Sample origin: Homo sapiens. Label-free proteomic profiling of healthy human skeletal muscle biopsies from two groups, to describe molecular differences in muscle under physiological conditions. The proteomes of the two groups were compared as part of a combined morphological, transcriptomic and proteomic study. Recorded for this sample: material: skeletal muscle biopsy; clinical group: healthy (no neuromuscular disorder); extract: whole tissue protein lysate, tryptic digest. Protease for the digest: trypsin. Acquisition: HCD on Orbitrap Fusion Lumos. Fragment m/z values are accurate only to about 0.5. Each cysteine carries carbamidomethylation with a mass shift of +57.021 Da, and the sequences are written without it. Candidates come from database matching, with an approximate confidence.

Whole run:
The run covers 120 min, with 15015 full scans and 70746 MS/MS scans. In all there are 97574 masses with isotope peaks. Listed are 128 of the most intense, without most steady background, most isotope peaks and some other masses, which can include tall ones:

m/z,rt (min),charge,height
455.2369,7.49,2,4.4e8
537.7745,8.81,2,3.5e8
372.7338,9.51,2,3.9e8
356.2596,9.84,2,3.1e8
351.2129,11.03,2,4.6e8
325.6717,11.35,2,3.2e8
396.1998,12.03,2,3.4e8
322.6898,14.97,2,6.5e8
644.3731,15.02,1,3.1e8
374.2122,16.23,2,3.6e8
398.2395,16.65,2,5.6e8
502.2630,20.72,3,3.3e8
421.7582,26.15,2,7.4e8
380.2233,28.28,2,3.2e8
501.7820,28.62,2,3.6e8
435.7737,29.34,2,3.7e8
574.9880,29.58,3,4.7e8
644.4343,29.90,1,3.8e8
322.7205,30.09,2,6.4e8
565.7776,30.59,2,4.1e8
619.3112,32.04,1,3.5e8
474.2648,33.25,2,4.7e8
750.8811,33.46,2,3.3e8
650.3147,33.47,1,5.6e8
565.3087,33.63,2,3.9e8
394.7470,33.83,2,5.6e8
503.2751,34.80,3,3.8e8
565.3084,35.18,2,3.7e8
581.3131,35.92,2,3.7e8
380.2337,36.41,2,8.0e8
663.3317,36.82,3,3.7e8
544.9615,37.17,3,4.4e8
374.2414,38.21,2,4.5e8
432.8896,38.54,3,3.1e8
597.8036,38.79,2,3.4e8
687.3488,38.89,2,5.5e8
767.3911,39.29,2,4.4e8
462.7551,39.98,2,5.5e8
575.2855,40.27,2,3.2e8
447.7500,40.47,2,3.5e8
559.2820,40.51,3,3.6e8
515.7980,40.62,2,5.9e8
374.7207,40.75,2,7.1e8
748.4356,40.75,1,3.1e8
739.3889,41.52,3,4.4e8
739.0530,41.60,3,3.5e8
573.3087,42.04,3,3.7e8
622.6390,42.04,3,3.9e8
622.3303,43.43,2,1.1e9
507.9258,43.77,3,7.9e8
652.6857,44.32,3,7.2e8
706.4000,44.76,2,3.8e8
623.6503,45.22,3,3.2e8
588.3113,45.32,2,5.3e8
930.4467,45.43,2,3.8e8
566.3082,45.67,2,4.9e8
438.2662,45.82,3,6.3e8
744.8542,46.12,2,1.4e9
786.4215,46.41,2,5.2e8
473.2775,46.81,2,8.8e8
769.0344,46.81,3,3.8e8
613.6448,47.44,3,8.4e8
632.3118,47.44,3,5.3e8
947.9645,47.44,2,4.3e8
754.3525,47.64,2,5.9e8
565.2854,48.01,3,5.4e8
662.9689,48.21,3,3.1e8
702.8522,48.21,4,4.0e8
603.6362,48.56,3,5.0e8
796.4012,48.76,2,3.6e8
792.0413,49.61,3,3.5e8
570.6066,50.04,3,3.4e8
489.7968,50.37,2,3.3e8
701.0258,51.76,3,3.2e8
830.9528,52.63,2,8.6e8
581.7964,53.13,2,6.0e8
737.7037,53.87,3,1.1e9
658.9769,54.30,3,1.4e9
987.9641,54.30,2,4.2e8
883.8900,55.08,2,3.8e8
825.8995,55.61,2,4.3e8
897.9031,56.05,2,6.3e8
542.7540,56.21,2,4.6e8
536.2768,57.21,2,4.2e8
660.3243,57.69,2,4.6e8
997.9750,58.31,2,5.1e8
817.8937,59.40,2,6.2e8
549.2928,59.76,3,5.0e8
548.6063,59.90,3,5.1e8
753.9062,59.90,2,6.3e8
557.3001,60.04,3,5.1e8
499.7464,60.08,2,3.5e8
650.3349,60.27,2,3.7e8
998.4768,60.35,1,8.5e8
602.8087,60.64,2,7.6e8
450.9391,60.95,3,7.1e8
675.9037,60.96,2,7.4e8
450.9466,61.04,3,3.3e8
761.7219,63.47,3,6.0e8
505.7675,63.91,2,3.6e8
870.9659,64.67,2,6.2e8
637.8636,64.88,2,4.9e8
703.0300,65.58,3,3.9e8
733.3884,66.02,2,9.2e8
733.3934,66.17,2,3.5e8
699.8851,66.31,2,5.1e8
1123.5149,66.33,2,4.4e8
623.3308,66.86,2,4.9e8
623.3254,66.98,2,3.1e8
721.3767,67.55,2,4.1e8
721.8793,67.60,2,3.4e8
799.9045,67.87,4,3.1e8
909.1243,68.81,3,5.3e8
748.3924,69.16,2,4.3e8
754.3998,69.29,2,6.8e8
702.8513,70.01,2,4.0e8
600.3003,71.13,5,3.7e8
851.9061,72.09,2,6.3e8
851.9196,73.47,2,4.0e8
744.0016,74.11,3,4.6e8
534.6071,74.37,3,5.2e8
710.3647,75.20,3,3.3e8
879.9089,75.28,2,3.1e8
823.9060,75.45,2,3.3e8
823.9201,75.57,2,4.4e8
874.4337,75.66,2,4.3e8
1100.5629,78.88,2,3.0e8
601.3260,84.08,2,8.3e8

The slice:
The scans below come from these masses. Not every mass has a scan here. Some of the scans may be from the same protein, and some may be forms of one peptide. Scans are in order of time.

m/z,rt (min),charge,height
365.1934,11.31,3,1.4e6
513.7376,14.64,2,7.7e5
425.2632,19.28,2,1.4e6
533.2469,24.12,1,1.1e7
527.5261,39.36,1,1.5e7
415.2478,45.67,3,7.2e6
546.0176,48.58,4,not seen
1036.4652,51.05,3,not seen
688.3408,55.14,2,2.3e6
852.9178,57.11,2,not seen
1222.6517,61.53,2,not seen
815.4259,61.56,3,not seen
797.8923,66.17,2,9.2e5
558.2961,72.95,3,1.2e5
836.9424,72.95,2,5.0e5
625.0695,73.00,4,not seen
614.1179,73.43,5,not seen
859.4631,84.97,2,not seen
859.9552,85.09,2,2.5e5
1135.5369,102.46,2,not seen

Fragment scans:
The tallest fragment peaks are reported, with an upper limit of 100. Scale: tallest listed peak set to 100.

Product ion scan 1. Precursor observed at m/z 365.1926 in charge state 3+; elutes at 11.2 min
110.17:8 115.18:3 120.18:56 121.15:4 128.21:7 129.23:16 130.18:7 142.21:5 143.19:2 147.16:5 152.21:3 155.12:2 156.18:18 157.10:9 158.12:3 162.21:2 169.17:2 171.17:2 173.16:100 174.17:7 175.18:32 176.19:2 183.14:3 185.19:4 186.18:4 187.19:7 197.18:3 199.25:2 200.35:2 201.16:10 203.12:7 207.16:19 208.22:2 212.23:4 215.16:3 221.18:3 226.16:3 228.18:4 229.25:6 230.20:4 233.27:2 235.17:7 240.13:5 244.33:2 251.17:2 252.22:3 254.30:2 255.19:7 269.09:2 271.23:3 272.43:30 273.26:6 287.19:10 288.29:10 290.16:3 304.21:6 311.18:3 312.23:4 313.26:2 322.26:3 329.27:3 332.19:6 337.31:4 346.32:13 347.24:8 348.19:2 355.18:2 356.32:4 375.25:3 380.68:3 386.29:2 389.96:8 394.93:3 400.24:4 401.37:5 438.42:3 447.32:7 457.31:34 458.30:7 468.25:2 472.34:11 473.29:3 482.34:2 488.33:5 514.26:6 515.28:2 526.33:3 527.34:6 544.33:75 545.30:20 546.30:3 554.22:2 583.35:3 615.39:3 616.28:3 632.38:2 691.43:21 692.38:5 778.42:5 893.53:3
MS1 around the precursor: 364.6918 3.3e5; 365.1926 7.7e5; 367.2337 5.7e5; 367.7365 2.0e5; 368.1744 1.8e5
Peak labels: 175.18 [y1 +R], 400.24 [y3 +KP], 457.31 [y4 +G], 544.33 [y5 +S], 691.43 [y6 +F], 346.32 [y6^2+], 778.42 [y7 +S], 893.53 [y8 +D], 201.16 [b2 +SL], 183.14 [b2-18], 173.16 [a2], 272.43 [y5^2+ or y2], 120.18 [imm F], 458.30 [y4 M+1], 545.30 [y5 M+1], 692.38 [y6 M+1]
Best candidate: SLDSFSGKPR (high, 99%)

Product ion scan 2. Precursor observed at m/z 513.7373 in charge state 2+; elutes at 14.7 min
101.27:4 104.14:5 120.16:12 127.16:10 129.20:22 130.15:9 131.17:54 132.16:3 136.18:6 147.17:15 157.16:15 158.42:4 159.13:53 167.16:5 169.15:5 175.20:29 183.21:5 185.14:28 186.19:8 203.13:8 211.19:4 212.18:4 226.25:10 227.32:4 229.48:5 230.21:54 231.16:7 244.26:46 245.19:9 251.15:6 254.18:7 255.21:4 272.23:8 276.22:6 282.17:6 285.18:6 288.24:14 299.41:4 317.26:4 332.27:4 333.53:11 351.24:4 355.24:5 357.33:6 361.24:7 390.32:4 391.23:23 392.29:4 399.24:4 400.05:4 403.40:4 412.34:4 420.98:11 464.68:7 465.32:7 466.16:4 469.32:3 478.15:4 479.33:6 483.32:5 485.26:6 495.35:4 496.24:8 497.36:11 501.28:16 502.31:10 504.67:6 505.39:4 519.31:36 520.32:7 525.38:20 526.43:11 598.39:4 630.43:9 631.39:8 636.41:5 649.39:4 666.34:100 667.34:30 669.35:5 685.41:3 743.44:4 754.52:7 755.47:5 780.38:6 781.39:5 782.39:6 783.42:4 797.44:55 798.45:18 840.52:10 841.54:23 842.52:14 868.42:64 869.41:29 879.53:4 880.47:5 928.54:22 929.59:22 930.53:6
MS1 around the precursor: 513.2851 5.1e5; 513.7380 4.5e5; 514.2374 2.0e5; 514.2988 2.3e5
Peak labels: 175.20 [y1 +R], 391.23 [y3 +SE], 519.31 [y4 +Q], 666.34 [y5 +F], 797.44 [y6 +M], 868.42 [y7 +A], 159.13 [b2 +SA], 230.21 [b3 +A], 361.24 [b4 +M], 636.41 [b6 +FQ], 157.16 [y1-18], 501.28 [y4-18], 649.39 [y5-17], 780.38 [y6-17], 212.18 [b3-18], 131.17 [a2], 104.14 [imm M], 120.16 [imm F], 392.29 [y3 M+1], 520.32 [y4 M+1], 667.34 [y5 M+1], 798.45 [y6 M+1], 869.41 [y7 M+1]
Best candidate: SAAMFQSER (high, 99%)

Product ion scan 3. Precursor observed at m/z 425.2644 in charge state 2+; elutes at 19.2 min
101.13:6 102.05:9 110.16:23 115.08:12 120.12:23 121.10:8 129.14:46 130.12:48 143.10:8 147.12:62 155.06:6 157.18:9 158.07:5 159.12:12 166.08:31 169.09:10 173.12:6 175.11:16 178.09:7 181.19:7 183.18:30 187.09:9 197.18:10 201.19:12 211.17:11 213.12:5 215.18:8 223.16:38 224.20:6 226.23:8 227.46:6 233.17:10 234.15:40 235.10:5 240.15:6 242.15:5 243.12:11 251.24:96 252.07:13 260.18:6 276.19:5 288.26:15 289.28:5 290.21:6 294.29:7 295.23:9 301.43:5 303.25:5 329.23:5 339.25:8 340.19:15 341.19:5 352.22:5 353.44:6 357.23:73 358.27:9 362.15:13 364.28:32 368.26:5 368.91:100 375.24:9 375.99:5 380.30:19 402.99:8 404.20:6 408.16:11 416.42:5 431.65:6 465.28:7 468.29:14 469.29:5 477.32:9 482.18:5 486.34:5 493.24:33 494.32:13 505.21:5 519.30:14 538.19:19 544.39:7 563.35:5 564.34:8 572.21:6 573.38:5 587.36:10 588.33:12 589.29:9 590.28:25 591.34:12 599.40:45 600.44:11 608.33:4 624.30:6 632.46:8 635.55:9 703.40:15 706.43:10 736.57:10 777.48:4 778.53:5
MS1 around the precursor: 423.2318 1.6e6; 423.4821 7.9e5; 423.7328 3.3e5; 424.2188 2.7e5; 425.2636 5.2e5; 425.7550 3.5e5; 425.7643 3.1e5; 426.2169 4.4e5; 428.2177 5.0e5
Peak labels: 147.12 [y1 +K], 260.18 [y2 +I], 357.23 [y3 +P], 486.34 [y4 +E], 599.40 [y5 +L], 736.57 [y6 +H], 368.91 [y6^2+], 251.24 [b2 +LH], 364.28 [b3 +L], 493.24 [b4 +E], 590.28 [b5 +P], 703.40 [b6 +I], 129.14 [y1-18], 130.12 [y1-17], 242.15 [y2-18], 243.12 [y2-17], 339.25 [y3-18], 340.19 [y3-17], 468.29 [y4-18], 233.17 [b2-18], 223.16 [a2], 465.28 [a4], 110.16 [imm H], 358.27 [y3 M+1], 494.32 [b4 M+1], 591.34 [b5 M+1], 600.44 [y5 M+1]
Best candidate: LHLEPIK (high, 99%)

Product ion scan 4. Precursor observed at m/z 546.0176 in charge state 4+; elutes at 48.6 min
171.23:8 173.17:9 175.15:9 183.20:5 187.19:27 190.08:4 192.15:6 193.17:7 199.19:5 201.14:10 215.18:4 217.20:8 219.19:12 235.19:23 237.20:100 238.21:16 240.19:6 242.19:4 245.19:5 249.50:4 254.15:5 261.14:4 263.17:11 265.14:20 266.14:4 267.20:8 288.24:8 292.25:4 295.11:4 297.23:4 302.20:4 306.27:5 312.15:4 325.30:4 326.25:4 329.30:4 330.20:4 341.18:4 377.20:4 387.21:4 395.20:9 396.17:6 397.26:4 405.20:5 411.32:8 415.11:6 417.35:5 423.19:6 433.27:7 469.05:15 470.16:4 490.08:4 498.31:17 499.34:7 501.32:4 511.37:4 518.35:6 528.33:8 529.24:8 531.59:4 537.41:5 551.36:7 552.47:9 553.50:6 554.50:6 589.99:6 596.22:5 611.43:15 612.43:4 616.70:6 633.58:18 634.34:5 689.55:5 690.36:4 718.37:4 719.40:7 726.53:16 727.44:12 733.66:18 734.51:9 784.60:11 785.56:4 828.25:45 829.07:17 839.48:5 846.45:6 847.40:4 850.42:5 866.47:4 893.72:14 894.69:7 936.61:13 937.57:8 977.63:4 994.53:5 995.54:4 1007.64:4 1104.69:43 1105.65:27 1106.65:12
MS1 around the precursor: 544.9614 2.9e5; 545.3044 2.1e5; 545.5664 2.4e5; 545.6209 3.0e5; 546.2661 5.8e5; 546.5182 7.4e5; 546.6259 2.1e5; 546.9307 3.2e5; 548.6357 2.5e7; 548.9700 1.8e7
Peak labels: 175.15 [y1 +R], 411.32 [y3 +HV], 498.31 [y4 +S], 611.43 [y5 +L], 726.53 [y6 +D], 839.48 [y7 +L], 936.61 [y8 +P], 469.05 [y8^2+], 1007.64 [y9 +A], 1104.69 [y10 +P], 784.60 [y14^2+], 828.25 [y15^2+ +S], 552.47 [y15^3+], 893.72 [y16^2+ +M], 265.14 [b2 +TY], 237.20 [a2], 499.34 [y4 M+1], 612.43 [y5 M+1], 937.57 [y8 M+1], 1105.65 [y10 M+1]
Best candidate: TYMMSN[Deamidated]GYKPAPLDLSHVR (low, 60%)

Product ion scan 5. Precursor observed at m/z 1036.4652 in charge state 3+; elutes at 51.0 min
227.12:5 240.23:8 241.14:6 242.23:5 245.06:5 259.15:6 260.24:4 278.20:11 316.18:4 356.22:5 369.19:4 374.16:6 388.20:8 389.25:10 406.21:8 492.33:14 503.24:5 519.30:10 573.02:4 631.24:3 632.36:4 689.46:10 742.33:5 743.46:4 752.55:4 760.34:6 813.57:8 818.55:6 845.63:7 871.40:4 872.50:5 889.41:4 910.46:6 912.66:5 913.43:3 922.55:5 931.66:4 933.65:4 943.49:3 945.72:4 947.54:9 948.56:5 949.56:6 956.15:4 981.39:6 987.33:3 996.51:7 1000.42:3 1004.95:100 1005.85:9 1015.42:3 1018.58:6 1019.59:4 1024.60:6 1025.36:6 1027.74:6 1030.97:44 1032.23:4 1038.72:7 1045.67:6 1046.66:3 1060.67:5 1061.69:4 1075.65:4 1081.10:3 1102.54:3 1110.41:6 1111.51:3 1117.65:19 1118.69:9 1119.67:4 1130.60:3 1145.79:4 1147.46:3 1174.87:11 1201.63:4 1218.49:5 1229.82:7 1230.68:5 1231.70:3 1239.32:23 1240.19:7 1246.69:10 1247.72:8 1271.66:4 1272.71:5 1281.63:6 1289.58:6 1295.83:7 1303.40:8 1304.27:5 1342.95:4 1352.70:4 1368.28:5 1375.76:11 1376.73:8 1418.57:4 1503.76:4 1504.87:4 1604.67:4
Peak labels: 278.20 [y2 +MK], 406.21 [y3 +Q], 519.30 [y4 +L], 632.36 [y5 +L], 689.46 [y6 +G], 818.55 [y7 +E], 947.54 [y8 +E], 1060.67 [y9 +L], 1117.65 [y10 +G], 1246.69 [y11 +E], 1375.76 [y12 +E], 1503.76 [y13 +K], 752.55 [y13^2+], 845.63 [y15^2+ +GE], 1045.67 [y19^2+], 1174.87 [y21^2+ +EE], 1239.32 [y22^2+ +E], 1303.40 [y23^2+ +K], 245.06 [b2 +ED], 374.16 [b3 +E], 503.24 [b4 +E], 631.24 [b5 +K], 760.34 [b6 +E], 889.41 [b7 +E], 1018.58 [b8 +E], 1147.46 [b9 +E], 1218.49 [b10 +A], 1289.58 [b11 +A], 1418.57 [b12 +E], 1604.67 [b14 +GE], 1024.60 [b18^2+], 1081.10 [b19^2+ +L], 388.20 [y3-18], 389.25 [y3-17], 227.12 [b2-18], 742.33 [b6-18], 871.40 [b7-18], 1000.42 [b8-18], 948.56 [y8 M+1], 1019.59 [b8 M+1], 1061.69 [y9 M+1], 1118.69 [y10 M+1], 1247.72 [y11 M+1], 1376.73 [y12 M+1], 1504.87 [y13 M+1]
Best candidate: EDEEKEEEEAAEGEKEEGLEEGLLQMK (high, 99%)

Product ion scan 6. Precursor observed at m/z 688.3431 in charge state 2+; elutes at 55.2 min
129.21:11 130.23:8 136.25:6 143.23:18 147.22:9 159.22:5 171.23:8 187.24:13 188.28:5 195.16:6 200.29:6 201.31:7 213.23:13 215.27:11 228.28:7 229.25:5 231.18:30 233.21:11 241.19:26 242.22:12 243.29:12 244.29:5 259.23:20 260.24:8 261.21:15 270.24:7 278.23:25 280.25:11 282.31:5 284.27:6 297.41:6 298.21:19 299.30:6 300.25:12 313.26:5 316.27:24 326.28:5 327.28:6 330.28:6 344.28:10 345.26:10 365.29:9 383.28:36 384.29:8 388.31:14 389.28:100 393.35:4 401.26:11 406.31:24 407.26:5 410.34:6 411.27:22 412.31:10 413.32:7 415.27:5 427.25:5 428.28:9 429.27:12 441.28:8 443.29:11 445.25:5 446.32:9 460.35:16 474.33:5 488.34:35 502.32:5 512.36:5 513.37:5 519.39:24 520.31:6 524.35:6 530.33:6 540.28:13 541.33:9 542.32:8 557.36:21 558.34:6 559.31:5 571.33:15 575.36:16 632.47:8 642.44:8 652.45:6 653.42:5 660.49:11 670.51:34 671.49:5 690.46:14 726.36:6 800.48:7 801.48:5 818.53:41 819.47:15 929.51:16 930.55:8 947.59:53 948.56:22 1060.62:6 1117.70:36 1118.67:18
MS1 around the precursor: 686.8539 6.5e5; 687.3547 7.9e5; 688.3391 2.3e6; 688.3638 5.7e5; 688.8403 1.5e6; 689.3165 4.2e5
Relative to scan 5, the neutral mass is about 1731.70 Da lighter. Shared peaks include that scan's y2, y3, y4, y5, y7, y8, y9 and y10.
Peak labels: 147.22 [y1 +K], 278.23 [y2 +M], 406.31 [y3 +Q], 519.39 [y4 +L], 632.47 [y5 +L], 345.26 [y6^2+ +G], 818.53 [y7 +E], 947.59 [y8 +E], 474.33 [y8^2+], 1060.62 [y9 +L], 1117.70 [y10 +G], 259.23 [b2 +EE], 316.27 [b3 +G], 429.27 [b4 +L], 558.34 [b5 +E], 129.21 [y1-18], 261.21 [y2-17], 388.31 [y3-18], 389.28 [y3-17], 502.32 [y4-17], 800.48 [y7-18], 241.19 [b2-18], 298.21 [b3-18], 411.27 [b4-18], 540.28 [b5-18], 726.36 [b7-18], 231.18 [a2], 401.26 [a4], 530.33 [a5], 407.26 [y3 M+1], 520.31 [y4 M+1], 819.47 [y7 M+1], 948.56 [y8 M+1], 1118.67 [y10 M+1]
Best candidate: EEGLEEGLLQMK (high, 99%)

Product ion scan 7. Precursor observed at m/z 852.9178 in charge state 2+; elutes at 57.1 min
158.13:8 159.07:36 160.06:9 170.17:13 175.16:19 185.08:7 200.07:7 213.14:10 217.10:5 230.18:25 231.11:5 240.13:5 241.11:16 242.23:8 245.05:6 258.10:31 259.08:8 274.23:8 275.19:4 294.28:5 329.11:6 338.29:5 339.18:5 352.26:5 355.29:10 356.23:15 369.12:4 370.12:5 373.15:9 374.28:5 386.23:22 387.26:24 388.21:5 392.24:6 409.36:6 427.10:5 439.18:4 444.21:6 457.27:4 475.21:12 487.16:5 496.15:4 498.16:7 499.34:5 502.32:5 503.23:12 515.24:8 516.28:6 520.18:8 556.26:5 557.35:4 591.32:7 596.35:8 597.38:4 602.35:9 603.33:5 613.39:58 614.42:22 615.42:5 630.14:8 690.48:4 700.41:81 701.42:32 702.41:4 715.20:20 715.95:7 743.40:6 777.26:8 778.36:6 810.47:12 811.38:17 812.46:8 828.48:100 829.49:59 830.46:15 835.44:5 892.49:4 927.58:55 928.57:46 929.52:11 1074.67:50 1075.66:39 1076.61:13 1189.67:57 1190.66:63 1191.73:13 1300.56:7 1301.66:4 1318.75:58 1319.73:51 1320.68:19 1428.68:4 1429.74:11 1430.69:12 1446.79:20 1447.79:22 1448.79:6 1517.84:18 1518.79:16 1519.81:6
Peak labels: 175.16 [y1 +R], 274.23 [y2 +V], 387.26 [y3 +L], 613.39 [y5 +PE], 700.41 [y6 +S], 828.48 [y7 +Q], 927.58 [y8 +V], 1074.67 [y9 +F], 1189.67 [y10 +D], 1318.75 [y11 +E], 1446.79 [y12 +Q], 1517.84 [y13 +A], 258.10 [b2 +WA], 386.23 [b3 +Q], 515.24 [b4 +E], 630.14 [b5 +D], 777.26 [b6 +F], 1430.69 [b12], 158.13 [y1-17], 596.35 [y5-17], 810.47 [y7-18], 811.38 [y7-17], 1428.68 [y12-18], 1429.74 [y12-17], 240.13 [b2-18], 241.11 [b2-17], 369.12 [b3-17], 498.16 [b4-17], 1300.56 [b11-17], 230.18 [a2], 602.35 [a5], 388.21 [y3 M+1], 614.42 [y5 M+1], 701.42 [y6 M+1], 812.46 [y7-17 M+1], 829.49 [y7 M+1], 1075.66 [y9 M+1], 1319.73 [y11 M+1], 1447.79 [y12 M+1], 1518.79 [y13 M+1]
Best candidate: WAQEDFVQSPELVR at M+1 (low, 40%); or WAQEDFVQ[Deamidated]SPELVR (very low, 30%)

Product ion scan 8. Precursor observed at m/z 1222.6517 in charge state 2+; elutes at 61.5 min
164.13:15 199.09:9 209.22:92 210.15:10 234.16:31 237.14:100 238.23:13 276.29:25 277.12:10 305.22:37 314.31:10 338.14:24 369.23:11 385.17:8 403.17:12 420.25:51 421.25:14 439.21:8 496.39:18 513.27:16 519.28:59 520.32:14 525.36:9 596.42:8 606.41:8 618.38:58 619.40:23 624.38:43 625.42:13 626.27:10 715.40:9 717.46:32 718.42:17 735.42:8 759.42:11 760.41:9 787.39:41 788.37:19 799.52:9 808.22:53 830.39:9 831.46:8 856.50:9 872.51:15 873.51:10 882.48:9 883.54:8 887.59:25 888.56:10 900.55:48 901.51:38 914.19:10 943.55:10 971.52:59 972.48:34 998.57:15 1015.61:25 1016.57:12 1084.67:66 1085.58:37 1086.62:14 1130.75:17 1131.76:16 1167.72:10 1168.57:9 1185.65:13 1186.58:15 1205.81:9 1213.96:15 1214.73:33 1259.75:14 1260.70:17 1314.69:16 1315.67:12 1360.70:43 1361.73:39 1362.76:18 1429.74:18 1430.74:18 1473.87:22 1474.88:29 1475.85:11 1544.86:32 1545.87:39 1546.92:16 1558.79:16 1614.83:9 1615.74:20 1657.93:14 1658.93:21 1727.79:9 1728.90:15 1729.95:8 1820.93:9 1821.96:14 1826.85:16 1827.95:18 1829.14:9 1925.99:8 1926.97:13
Peak labels: 234.16 [y2 +SK], 305.22 [y3 +A], 420.25 [y4 +D], 519.28 [y5 +V], 618.38 [y6 +V], 717.46 [y7 +V], 830.39 [y8 +L], 887.59 [y9 +G], 1015.61 [y10 +Q], 1130.75 [y11 +D], 1259.75 [y12 +E], 1360.70 [y13 +T], 1473.87 [y14 +L], 1544.86 [y15 +A], 1657.93 [y16 +L], 1820.93 [y17 +Y], 237.14 [b2 +HV], 338.14 [b3 +T], 439.21 [b4 +T], 496.39 [b5 +G], 624.38 [b6 +Q], 787.39 [b7 +Y], 900.55 [b8 +L], 971.52 [b9 +A], 1084.67 [b10 +L], 1185.65 [b11 +T], 1314.69 [b12 +E], 1429.74 [b13 +D], 715.40 [b13^2+], 1614.83 [b15 +QG], 808.22 [b15^2+], 1727.79 [b16 +L], 1826.85 [b17 +V], 914.19 [b17^2+], 1925.99 [b18 +V], 403.17 [y4-17], 998.57 [y10-17], 606.41 [b6-18], 882.48 [b8-18], 1167.72 [b11-18], 209.22 [a2], 596.42 [a6], 759.42 [a7], 872.51 [a8], 943.55 [a9], 1213.96 [parent-18^2+], 520.32 [y5 M+1], 619.40 [y6 M+1], 625.42 [b6 M+1], 718.42 [y7 M+1], 788.37 [b7 M+1], 888.56 [y9 M+1], 972.48 [b9 M+1], 1016.57 [y10 M+1], 1085.58 [b10 M+1], 1168.57 [b11-18 M+1], 1315.67 [b12 M+1], 1361.73 [y13 M+1], 1430.74 [b13 M+1], 1545.87 [y15 M+1], 1827.95 [b17 M+1]
Best candidate: HVTTGQYLALTEDQGLVVVDASK (fairly high, 90%)

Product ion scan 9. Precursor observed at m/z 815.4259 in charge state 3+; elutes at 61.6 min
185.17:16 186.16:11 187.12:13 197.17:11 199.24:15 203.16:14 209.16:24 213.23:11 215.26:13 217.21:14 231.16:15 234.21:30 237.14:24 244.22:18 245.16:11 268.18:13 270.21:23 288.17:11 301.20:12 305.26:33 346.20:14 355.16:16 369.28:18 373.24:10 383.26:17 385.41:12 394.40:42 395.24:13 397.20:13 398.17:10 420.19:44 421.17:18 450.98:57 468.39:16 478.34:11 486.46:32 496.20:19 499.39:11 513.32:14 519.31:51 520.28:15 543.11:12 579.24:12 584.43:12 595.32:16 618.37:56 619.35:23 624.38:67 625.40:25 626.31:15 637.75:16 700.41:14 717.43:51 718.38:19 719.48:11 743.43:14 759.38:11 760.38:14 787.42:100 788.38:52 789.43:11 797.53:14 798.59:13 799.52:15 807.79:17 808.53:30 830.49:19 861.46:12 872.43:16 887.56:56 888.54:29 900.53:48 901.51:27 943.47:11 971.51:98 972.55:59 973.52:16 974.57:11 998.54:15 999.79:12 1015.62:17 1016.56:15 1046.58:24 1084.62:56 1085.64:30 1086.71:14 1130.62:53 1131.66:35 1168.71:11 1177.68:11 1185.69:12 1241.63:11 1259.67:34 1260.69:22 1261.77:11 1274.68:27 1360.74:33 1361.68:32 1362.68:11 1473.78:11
The same neutral mass as scan 8, in a different charge state and at about the same time. The peaks in common include that scan's y7, y8, y9, y10, y11, y12, y13 and y14.
Peak labels: 234.21 [y2 +SK], 305.26 [y3 +A], 420.19 [y4 +D], 519.31 [y5 +V], 618.37 [y6 +V], 717.43 [y7 +V], 830.49 [y8 +L], 887.56 [y9 +G], 1015.62 [y10 +Q], 1130.62 [y11 +D], 1259.67 [y12 +E], 1360.74 [y13 +T], 1473.78 [y14 +L], 237.14 [b2 +HV], 496.20 [b5 +TTG], 624.38 [b6 +Q], 787.42 [b7 +Y], 394.40 [b7^2+], 900.53 [b8 +L], 450.98 [b8^2+], 971.51 [b9 +A], 486.46 [b9^2+], 1084.62 [b10 +L], 543.11 [b10^2+], 1185.69 [b11 +T], 288.17 [y3-17], 700.41 [y7-17], 998.54 [y10-17], 584.43 [b11-18^2+], 209.16 [a2], 759.38 [a7], 520.28 [y5 M+1], 619.35 [y6 M+1], 625.40 [b6 M+1], 718.38 [y7 M+1], 788.38 [b7 M+1], 888.54 [y9 M+1], 901.51 [b8 M+1], 972.55 [b9 M+1], 1085.64 [b10 M+1], 1131.66 [y11 M+1], 1260.69 [y12 M+1], 1361.68 [y13 M+1]
Best candidate: HVTTGQYLALTEDQGLVVVDASK (high, 99%)

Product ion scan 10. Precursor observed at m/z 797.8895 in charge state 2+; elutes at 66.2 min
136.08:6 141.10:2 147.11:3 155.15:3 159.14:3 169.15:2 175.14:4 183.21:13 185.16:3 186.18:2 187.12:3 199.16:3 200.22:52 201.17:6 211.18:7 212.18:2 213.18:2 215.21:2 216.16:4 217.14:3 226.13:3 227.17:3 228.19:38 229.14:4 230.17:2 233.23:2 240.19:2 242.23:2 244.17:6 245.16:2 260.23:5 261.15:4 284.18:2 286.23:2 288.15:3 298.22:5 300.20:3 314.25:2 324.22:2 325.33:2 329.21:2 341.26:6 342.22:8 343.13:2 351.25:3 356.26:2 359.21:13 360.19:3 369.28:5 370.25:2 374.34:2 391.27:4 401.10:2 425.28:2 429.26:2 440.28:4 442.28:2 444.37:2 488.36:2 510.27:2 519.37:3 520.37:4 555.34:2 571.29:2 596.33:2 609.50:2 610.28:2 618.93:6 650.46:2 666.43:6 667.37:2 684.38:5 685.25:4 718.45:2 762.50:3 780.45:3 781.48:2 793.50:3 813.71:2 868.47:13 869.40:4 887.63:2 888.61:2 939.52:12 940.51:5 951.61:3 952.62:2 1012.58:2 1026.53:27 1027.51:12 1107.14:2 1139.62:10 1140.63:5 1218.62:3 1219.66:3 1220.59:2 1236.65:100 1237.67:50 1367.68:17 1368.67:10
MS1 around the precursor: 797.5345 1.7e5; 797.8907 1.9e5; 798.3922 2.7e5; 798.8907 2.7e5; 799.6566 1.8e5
Against scan 2, the neutral mass is about 568.30 Da heavier. The peaks in common include that scan's y1, y3, y4, y5 and y7.
Peak labels: 175.14 [y1 +R], 391.27 [y3 +SE], 519.37 [y4 +Q], 666.43 [y5 +F], 868.47 [y7 +AM], 939.52 [y8 +A], 1026.53 [y9 +S], 1139.62 [y10 +L], 1236.65 [y11 +P], 618.93 [y11^2+], 1367.68 [y12 +M], 684.38 [y12^2+], 228.19 [b2 +NI], 359.21 [b3 +M], 1218.62 [y11-18], 1219.66 [y11-17], 211.18 [b2-17], 341.26 [b3-18], 342.22 [b3-17], 200.22 [a2], 360.19 [b3 M+1], 667.37 [y5 M+1], 869.40 [y7 M+1], 940.51 [y8 M+1], 1027.51 [y9 M+1], 1140.63 [y10 M+1], 1220.59 [y11-17 M+1], 1237.67 [y11 M+1], 1368.67 [y12 M+1]
Best candidate: NIMPLSAAMFQSER (high, 99%)

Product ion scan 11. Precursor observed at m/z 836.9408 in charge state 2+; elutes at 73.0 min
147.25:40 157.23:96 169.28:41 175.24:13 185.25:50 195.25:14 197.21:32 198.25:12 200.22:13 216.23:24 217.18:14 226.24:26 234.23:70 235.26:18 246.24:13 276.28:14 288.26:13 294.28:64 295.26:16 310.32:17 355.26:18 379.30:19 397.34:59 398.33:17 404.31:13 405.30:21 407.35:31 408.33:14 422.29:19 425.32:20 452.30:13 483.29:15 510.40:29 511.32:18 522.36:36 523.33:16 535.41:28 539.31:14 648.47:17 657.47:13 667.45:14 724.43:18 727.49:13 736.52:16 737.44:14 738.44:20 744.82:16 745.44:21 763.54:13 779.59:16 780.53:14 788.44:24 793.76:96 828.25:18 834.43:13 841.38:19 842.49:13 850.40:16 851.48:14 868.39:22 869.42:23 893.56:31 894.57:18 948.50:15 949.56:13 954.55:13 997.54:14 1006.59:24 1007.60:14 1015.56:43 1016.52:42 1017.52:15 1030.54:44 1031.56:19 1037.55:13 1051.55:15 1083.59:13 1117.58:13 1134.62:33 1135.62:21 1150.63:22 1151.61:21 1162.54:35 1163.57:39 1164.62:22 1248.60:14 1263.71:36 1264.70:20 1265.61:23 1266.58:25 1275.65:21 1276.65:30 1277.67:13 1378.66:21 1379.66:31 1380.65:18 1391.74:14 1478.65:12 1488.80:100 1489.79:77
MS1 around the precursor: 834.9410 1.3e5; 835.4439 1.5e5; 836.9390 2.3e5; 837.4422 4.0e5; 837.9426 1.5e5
Peak labels: 147.25 [y1 +K], 294.28 [y2 +F], 422.29 [y3 +Q], 535.41 [y4 +L], 648.47 [y5 +L], 779.59 [y6 +M], 893.56 [y7 +N], 1006.59 [y8 +I], 1134.62 [y9 +Q], 1263.71 [y10 +E], 1391.74 [y11 +Q], 1488.80 [y12 +P], 793.76 [y13^2+ +P], 185.25 [b2 +SP], 539.31 [b5 +PQE], 667.45 [b6 +Q], 1379.66 [b12], 276.28 [y2-18], 404.31 [y3-18], 405.30 [y3-17], 522.36 [b5-17], 157.23 [a2], 997.54 [a9], 828.25 [parent-18^2+], 523.33 [b5-17 M+1], 1007.60 [y8 M+1], 1135.62 [y9 M+1], 1264.70 [y10 M+1], 1380.65 [b12 M+1], 1489.79 [y12 M+1]
Best candidate: SPPQEQINMLLQFK (high, 99%)

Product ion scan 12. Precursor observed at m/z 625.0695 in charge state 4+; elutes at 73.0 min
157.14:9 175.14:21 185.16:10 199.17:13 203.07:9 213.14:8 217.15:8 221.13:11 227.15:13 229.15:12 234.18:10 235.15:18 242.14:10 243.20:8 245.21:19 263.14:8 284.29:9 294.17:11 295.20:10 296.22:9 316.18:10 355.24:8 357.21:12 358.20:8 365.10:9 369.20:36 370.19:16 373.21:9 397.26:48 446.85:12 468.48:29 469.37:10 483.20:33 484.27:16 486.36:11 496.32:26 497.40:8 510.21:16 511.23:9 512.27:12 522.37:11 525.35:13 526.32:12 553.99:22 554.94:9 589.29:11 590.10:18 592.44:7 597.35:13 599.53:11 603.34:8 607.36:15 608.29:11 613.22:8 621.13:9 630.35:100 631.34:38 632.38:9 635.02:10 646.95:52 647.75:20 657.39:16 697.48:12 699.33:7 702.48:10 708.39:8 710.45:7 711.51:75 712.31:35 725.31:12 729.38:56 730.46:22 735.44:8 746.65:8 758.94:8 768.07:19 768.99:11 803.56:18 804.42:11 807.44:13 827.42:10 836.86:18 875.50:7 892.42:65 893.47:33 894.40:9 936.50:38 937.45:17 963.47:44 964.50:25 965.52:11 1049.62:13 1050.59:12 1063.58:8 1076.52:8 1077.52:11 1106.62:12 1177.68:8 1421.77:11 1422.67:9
Peak labels: 175.14 [y1 +R], 369.20 [y3 +GH], 185.16 [y3^2+], 483.20 [y4 +N], 242.14 [y4^2+], 630.35 [y5 +F], 729.38 [y6 +V], 892.42 [y7 +Y], 446.85 [y7^2+], 963.47 [y8 +A], 1076.52 [y9 +L], 603.34 [y10^2+ +E], 725.31 [y13^2+ +GAD], 227.15 [b2 +PE], 496.32 [b4 +LR], 708.39 [b6 +PD], 807.44 [b7 +V], 936.50 [b8 +E], 1049.62 [b9 +L], 525.35 [b9^2+], 1106.62 [b10 +G], 553.99 [b10^2+], 1177.68 [b11 +A], 589.29 [b11^2+], 646.95 [b12^2+ +D], 1421.77 [b13 +E], 711.51 [b13^2+], 768.07 [b14^2+ +L], 803.56 [b15^2+ +A], 294.17 [y2-18], 613.22 [y5-17], 875.50 [y7-17], 702.48 [b13-18^2+], 758.94 [b14-18^2+], 199.17 [a2], 497.40 [b4 M+1], 631.34 [y5 M+1], 730.46 [y6 M+1], 893.47 [y7 M+1], 937.45 [b8 M+1], 964.50 [y8 M+1], 1422.67 [b13 M+1]
Best candidate: PELRPDVELGADELAYVFNGHR (high, 99%)

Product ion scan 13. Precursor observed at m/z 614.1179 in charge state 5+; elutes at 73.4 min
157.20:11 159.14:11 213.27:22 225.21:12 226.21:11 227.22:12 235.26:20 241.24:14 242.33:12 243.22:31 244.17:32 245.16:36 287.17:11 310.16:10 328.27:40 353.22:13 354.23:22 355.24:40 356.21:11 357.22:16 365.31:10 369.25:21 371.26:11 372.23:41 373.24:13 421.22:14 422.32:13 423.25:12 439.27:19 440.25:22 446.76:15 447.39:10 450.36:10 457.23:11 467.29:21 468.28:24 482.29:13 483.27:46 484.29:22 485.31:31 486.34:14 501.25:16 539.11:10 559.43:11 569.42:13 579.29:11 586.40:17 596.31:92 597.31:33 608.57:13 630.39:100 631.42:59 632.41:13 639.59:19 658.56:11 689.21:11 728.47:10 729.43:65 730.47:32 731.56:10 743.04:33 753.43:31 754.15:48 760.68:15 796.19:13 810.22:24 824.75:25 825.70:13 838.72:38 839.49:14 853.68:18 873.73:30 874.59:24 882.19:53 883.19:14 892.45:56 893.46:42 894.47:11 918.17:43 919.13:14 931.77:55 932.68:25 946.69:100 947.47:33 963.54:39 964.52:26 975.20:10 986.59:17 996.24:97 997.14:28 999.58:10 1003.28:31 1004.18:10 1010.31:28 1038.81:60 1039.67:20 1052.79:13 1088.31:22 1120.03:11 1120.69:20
Relative to scan 12, this peptide measures about 569.30 Da heavier. Recurring here: that scan's y3, y4, y5, y6, y7 and y8. Shifted by that mass, divided by the ion's charge: scan 12's b9^2+ to 810.22 (b14^2+ here), b10^2+ to 838.72 (b15^2+ here), b12^2+ to 931.77 (b17^2+ here), b13^2+ to 996.24 (b18^2+ here), b14^2+ to 1052.79 (b19^2+ here).
Peak labels: 369.25 [y3 +GHR], 483.27 [y4 +N], 630.39 [y5 +F], 729.43 [y6 +V], 892.45 [y7 +Y], 963.54 [y8 +A], 482.29 [y8^2+], 639.59 [b11^2+], 753.43 [b13^2+ +VE], 810.22 [b14^2+ +L], 838.72 [b15^2+ +G], 931.77 [b17^2+ +AD], 996.24 [b18^2+ +E], 1052.79 [b19^2+ +L], 1088.31 [b20^2+ +A], 157.20 [b2 or y1-18], 159.14 [imm W], 730.47 [y6 M+1], 964.52 [y8 M+1]
Best candidate: VGWARPELRPDVELGADELAYVFNGHR (high, 99%)

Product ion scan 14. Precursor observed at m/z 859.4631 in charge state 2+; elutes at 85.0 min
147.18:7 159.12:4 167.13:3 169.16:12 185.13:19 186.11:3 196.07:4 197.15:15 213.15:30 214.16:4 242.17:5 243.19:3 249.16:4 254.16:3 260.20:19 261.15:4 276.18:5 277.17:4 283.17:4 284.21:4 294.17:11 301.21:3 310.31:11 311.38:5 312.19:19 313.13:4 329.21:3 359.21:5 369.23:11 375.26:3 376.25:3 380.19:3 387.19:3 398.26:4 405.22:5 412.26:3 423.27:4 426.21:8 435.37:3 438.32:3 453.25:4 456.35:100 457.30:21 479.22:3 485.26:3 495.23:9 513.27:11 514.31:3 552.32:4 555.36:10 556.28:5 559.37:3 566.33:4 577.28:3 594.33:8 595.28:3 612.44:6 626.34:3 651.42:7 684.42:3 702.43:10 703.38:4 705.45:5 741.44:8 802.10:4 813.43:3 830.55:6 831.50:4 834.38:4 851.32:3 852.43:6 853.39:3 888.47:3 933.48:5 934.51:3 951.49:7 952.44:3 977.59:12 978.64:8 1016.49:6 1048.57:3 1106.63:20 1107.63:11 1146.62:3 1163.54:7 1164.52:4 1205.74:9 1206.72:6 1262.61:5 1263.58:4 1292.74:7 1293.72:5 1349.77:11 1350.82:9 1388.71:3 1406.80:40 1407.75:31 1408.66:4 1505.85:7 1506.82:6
Peak labels: 147.18 [y1 +K], 260.20 [y2 +L], 359.21 [y3 +V], 456.35 [y4 +P], 555.36 [y5 +V], 702.43 [y6 +F], 830.55 [y7 +Q], 977.59 [y8 +F], 1106.63 [y9 +E], 1205.74 [y10 +V], 1292.74 [y11 +S], 1349.77 [y12 +G], 1406.80 [y13 +G], 1505.85 [y14 +V], 213.15 [b2 +DP], 312.19 [b3 +V], 369.23 [b4 +G], 426.21 [b5 +G], 513.27 [b6 +S], 612.44 [b7 +V], 741.44 [b8 +E], 888.47 [b9 +F], 1016.49 [b10 +Q], 1163.54 [b11 +F], 1262.61 [b12 +V], 242.17 [y2-18], 438.32 [y4-18], 1388.71 [y13-18], 294.17 [b3-18], 495.23 [b6-18], 594.33 [b7-18], 1146.62 [b11-17], 185.13 [a2], 398.26 [a5], 485.26 [a6], 457.30 [y4 M+1], 514.31 [b6 M+1], 556.28 [y5 M+1], 595.28 [b7-18 M+1], 703.38 [y6 M+1], 978.64 [y8 M+1], 1107.63 [y9 M+1], 1164.52 [b11 M+1], 1206.72 [y10 M+1], 1263.58 [b12 M+1], 1293.72 [y11 M+1], 1350.82 [y12 M+1], 1407.75 [y13 M+1], 1506.82 [y14 M+1]
Best candidate: DPVGGSVEFQFVPVLK (high, 99%)

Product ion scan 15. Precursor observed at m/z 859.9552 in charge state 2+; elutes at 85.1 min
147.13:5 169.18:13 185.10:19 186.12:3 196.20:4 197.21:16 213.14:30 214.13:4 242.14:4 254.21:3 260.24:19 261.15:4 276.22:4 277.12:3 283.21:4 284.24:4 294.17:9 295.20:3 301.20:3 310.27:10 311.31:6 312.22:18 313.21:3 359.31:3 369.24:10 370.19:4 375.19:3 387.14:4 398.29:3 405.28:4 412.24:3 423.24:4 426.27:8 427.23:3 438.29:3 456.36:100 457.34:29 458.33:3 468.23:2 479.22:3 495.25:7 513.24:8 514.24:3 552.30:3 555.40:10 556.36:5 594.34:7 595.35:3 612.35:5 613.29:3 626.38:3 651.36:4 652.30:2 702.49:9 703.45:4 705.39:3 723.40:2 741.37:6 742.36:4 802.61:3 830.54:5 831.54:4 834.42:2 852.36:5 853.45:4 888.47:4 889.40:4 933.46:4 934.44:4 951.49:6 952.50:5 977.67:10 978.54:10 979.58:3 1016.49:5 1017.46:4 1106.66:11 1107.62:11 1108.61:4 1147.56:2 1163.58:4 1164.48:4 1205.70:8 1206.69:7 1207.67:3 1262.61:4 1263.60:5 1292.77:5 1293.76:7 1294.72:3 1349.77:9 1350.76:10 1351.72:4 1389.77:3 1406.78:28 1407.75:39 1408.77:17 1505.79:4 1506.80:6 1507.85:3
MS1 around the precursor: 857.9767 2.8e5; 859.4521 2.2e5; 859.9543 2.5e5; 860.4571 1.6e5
Relative to scan 14, the neutral mass is about 0.98 Da heavier. Recurring here: scan 14's b8, b9, y1, y2, y3, y4, y5 and y6.
Peak labels: 147.13 [y1 +K], 260.24 [y2 +L], 359.31 [y3 +V], 456.36 [y4 +P], 555.40 [y5 +V], 702.49 [y6 +F], 831.54 [y7 +Q[Deamidated]], 1107.62 [y9 +EF], 1293.76 [y11 +SV], 1350.76 [y12 +G], 1407.75 [y13 +G], 1506.80 [y14 +V], 213.14 [b2 +DP], 312.22 [b3 +V], 369.24 [b4 +G], 426.27 [b5 +G], 513.24 [b6 +S], 612.35 [b7 +V], 741.37 [b8 +E], 888.47 [b9 +F], 1263.60 [b12 +Q[Deamidated]FV], 438.29 [y4-18], 1389.77 [y13-18], 294.17 [b3-18], 495.25 [b6-18], 594.34 [b7-18], 723.40 [b8-18], 1147.56 [b11-17], 185.10 [a2], 284.24 [a3], 398.29 [a5], 370.19 [b4 M+1], 427.23 [b5 M+1], 457.34 [y4 M+1], 514.24 [b6 M+1], 556.36 [y5 M+1], 595.35 [b7-18 M+1], 703.45 [y6 M+1], 1108.61 [y9 M+1], 1294.72 [y11 M+1], 1351.72 [y12 M+1], 1408.77 [y13 M+1], 1507.85 [y14 M+1]
Best candidate: DPVGGSVEFQ[Deamidated]FVPVLK (fairly high, 90%)

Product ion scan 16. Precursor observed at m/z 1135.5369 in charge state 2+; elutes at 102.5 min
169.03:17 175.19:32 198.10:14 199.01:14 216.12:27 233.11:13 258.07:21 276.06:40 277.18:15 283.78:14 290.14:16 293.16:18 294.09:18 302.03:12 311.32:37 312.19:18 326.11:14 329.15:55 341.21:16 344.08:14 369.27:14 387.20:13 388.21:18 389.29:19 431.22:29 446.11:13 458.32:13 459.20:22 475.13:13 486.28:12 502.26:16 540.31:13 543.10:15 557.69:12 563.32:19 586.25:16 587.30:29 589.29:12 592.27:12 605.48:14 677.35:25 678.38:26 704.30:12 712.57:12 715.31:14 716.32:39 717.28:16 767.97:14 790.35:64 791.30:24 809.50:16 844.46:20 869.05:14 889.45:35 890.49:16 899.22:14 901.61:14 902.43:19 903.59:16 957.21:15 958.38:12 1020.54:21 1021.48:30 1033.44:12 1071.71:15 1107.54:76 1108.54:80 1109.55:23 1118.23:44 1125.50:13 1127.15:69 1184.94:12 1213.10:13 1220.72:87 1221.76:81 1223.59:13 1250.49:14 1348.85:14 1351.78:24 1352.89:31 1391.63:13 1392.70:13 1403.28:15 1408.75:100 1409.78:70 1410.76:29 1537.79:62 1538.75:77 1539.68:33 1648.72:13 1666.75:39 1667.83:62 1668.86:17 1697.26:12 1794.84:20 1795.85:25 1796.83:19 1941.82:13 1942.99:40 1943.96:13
Peak labels: 175.19 [y1 +R], 290.14 [y2 +D], 563.32 [y4 +CI], 677.35 [y5 +N], 790.35 [y6 +L], 889.45 [y7 +V], 1020.54 [y8 +M], 1107.54 [y9 +S], 1220.72 [y10 +L], 1351.78 [y11 +M], 1408.75 [y12 +G], 1537.79 [y13 +E], 1666.75 [y14 +E], 1794.84 [y15 +Q], 1941.82 [y16 +F], 1071.71 [y18^2+ +SL], 216.12 [b2 +QS], 329.15 [b3 +L], 1250.49 [b11], 1391.63 [y12-17], 1648.72 [y14-18], 198.10 [b2-18], 199.01 [b2-17], 458.32 [b4-18], 459.20 [b4-17], 586.25 [b5-18], 587.30 [b5-17], 715.31 [b6-18], 716.32 [b6-17], 844.46 [b7-18], 902.43 [b8-17], 1033.44 [b9-17], 717.28 [b6-17 M+1], 791.30 [y6 M+1], 890.49 [y7 M+1], 1221.76 [y10 M+1], 1392.70 [y12-17 M+1], 1409.78 [y12 M+1], 1795.85 [y15 M+1]
Best candidate: QSLFQEEGMLSMVLNCIDR (high, 99%)

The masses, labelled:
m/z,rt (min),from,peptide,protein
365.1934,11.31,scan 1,SLDSFSGKPR,RYR1
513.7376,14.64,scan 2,SAAMFQSER,RYR1
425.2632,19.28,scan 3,LHLEPIK,RYR1 (or a close relative)
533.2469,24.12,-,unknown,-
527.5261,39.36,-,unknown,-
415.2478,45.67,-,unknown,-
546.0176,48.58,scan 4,TYMMSN[Deamidated]GYKPAPLDLSHVR (uncertain),"RYR1, if the peptide is right"
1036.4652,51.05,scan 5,EDEEKEEEEAAEGEKEEGLEEGLLQMK,RYR1
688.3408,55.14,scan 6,EEGLEEGLLQMK,RYR1
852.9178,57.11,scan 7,WAQEDFVQSPELVR at M+1 (only a guess),"RYR1, if the peptide is right"
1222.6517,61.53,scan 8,HVTTGQYLALTEDQGLVVVDASK,RYR1
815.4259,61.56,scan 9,HVTTGQYLALTEDQGLVVVDASK,RYR1
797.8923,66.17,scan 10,NIMPLSAAMFQSER,RYR1
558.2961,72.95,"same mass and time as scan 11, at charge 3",SPPQEQINMLLQFK,RYR1
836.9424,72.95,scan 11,SPPQEQINMLLQFK,RYR1
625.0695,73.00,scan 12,PELRPDVELGADELAYVFNGHR,RYR1
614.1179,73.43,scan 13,VGWARPELRPDVELGADELAYVFNGHR,RYR1
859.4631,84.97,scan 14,DPVGGSVEFQFVPVLK,RYR1 (or a close relative)
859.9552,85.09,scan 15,DPVGGSVEFQ[Deamidated]FVPVLK,RYR1 (or a close relative)
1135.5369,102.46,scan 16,QSLFQEEGMLSMVLNCIDR,RYR1

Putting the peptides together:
- Scans 1, 2, 3, 5, 6, 8, 9, 10, 11, 12, 13, 14, 15 and 16: 12 peptides of Ryanodine receptor 1 (RYR1, P21817). These scans cover residues 283-305, 416-425, 474-492, 820-826, 1101-1127, 1570-1583, 1828-1843, 1904-1930 and 2000-2013 of its 5038 residues. 2 of the peptides could also come from a close relative. Scans 4 and 7 may belong here too.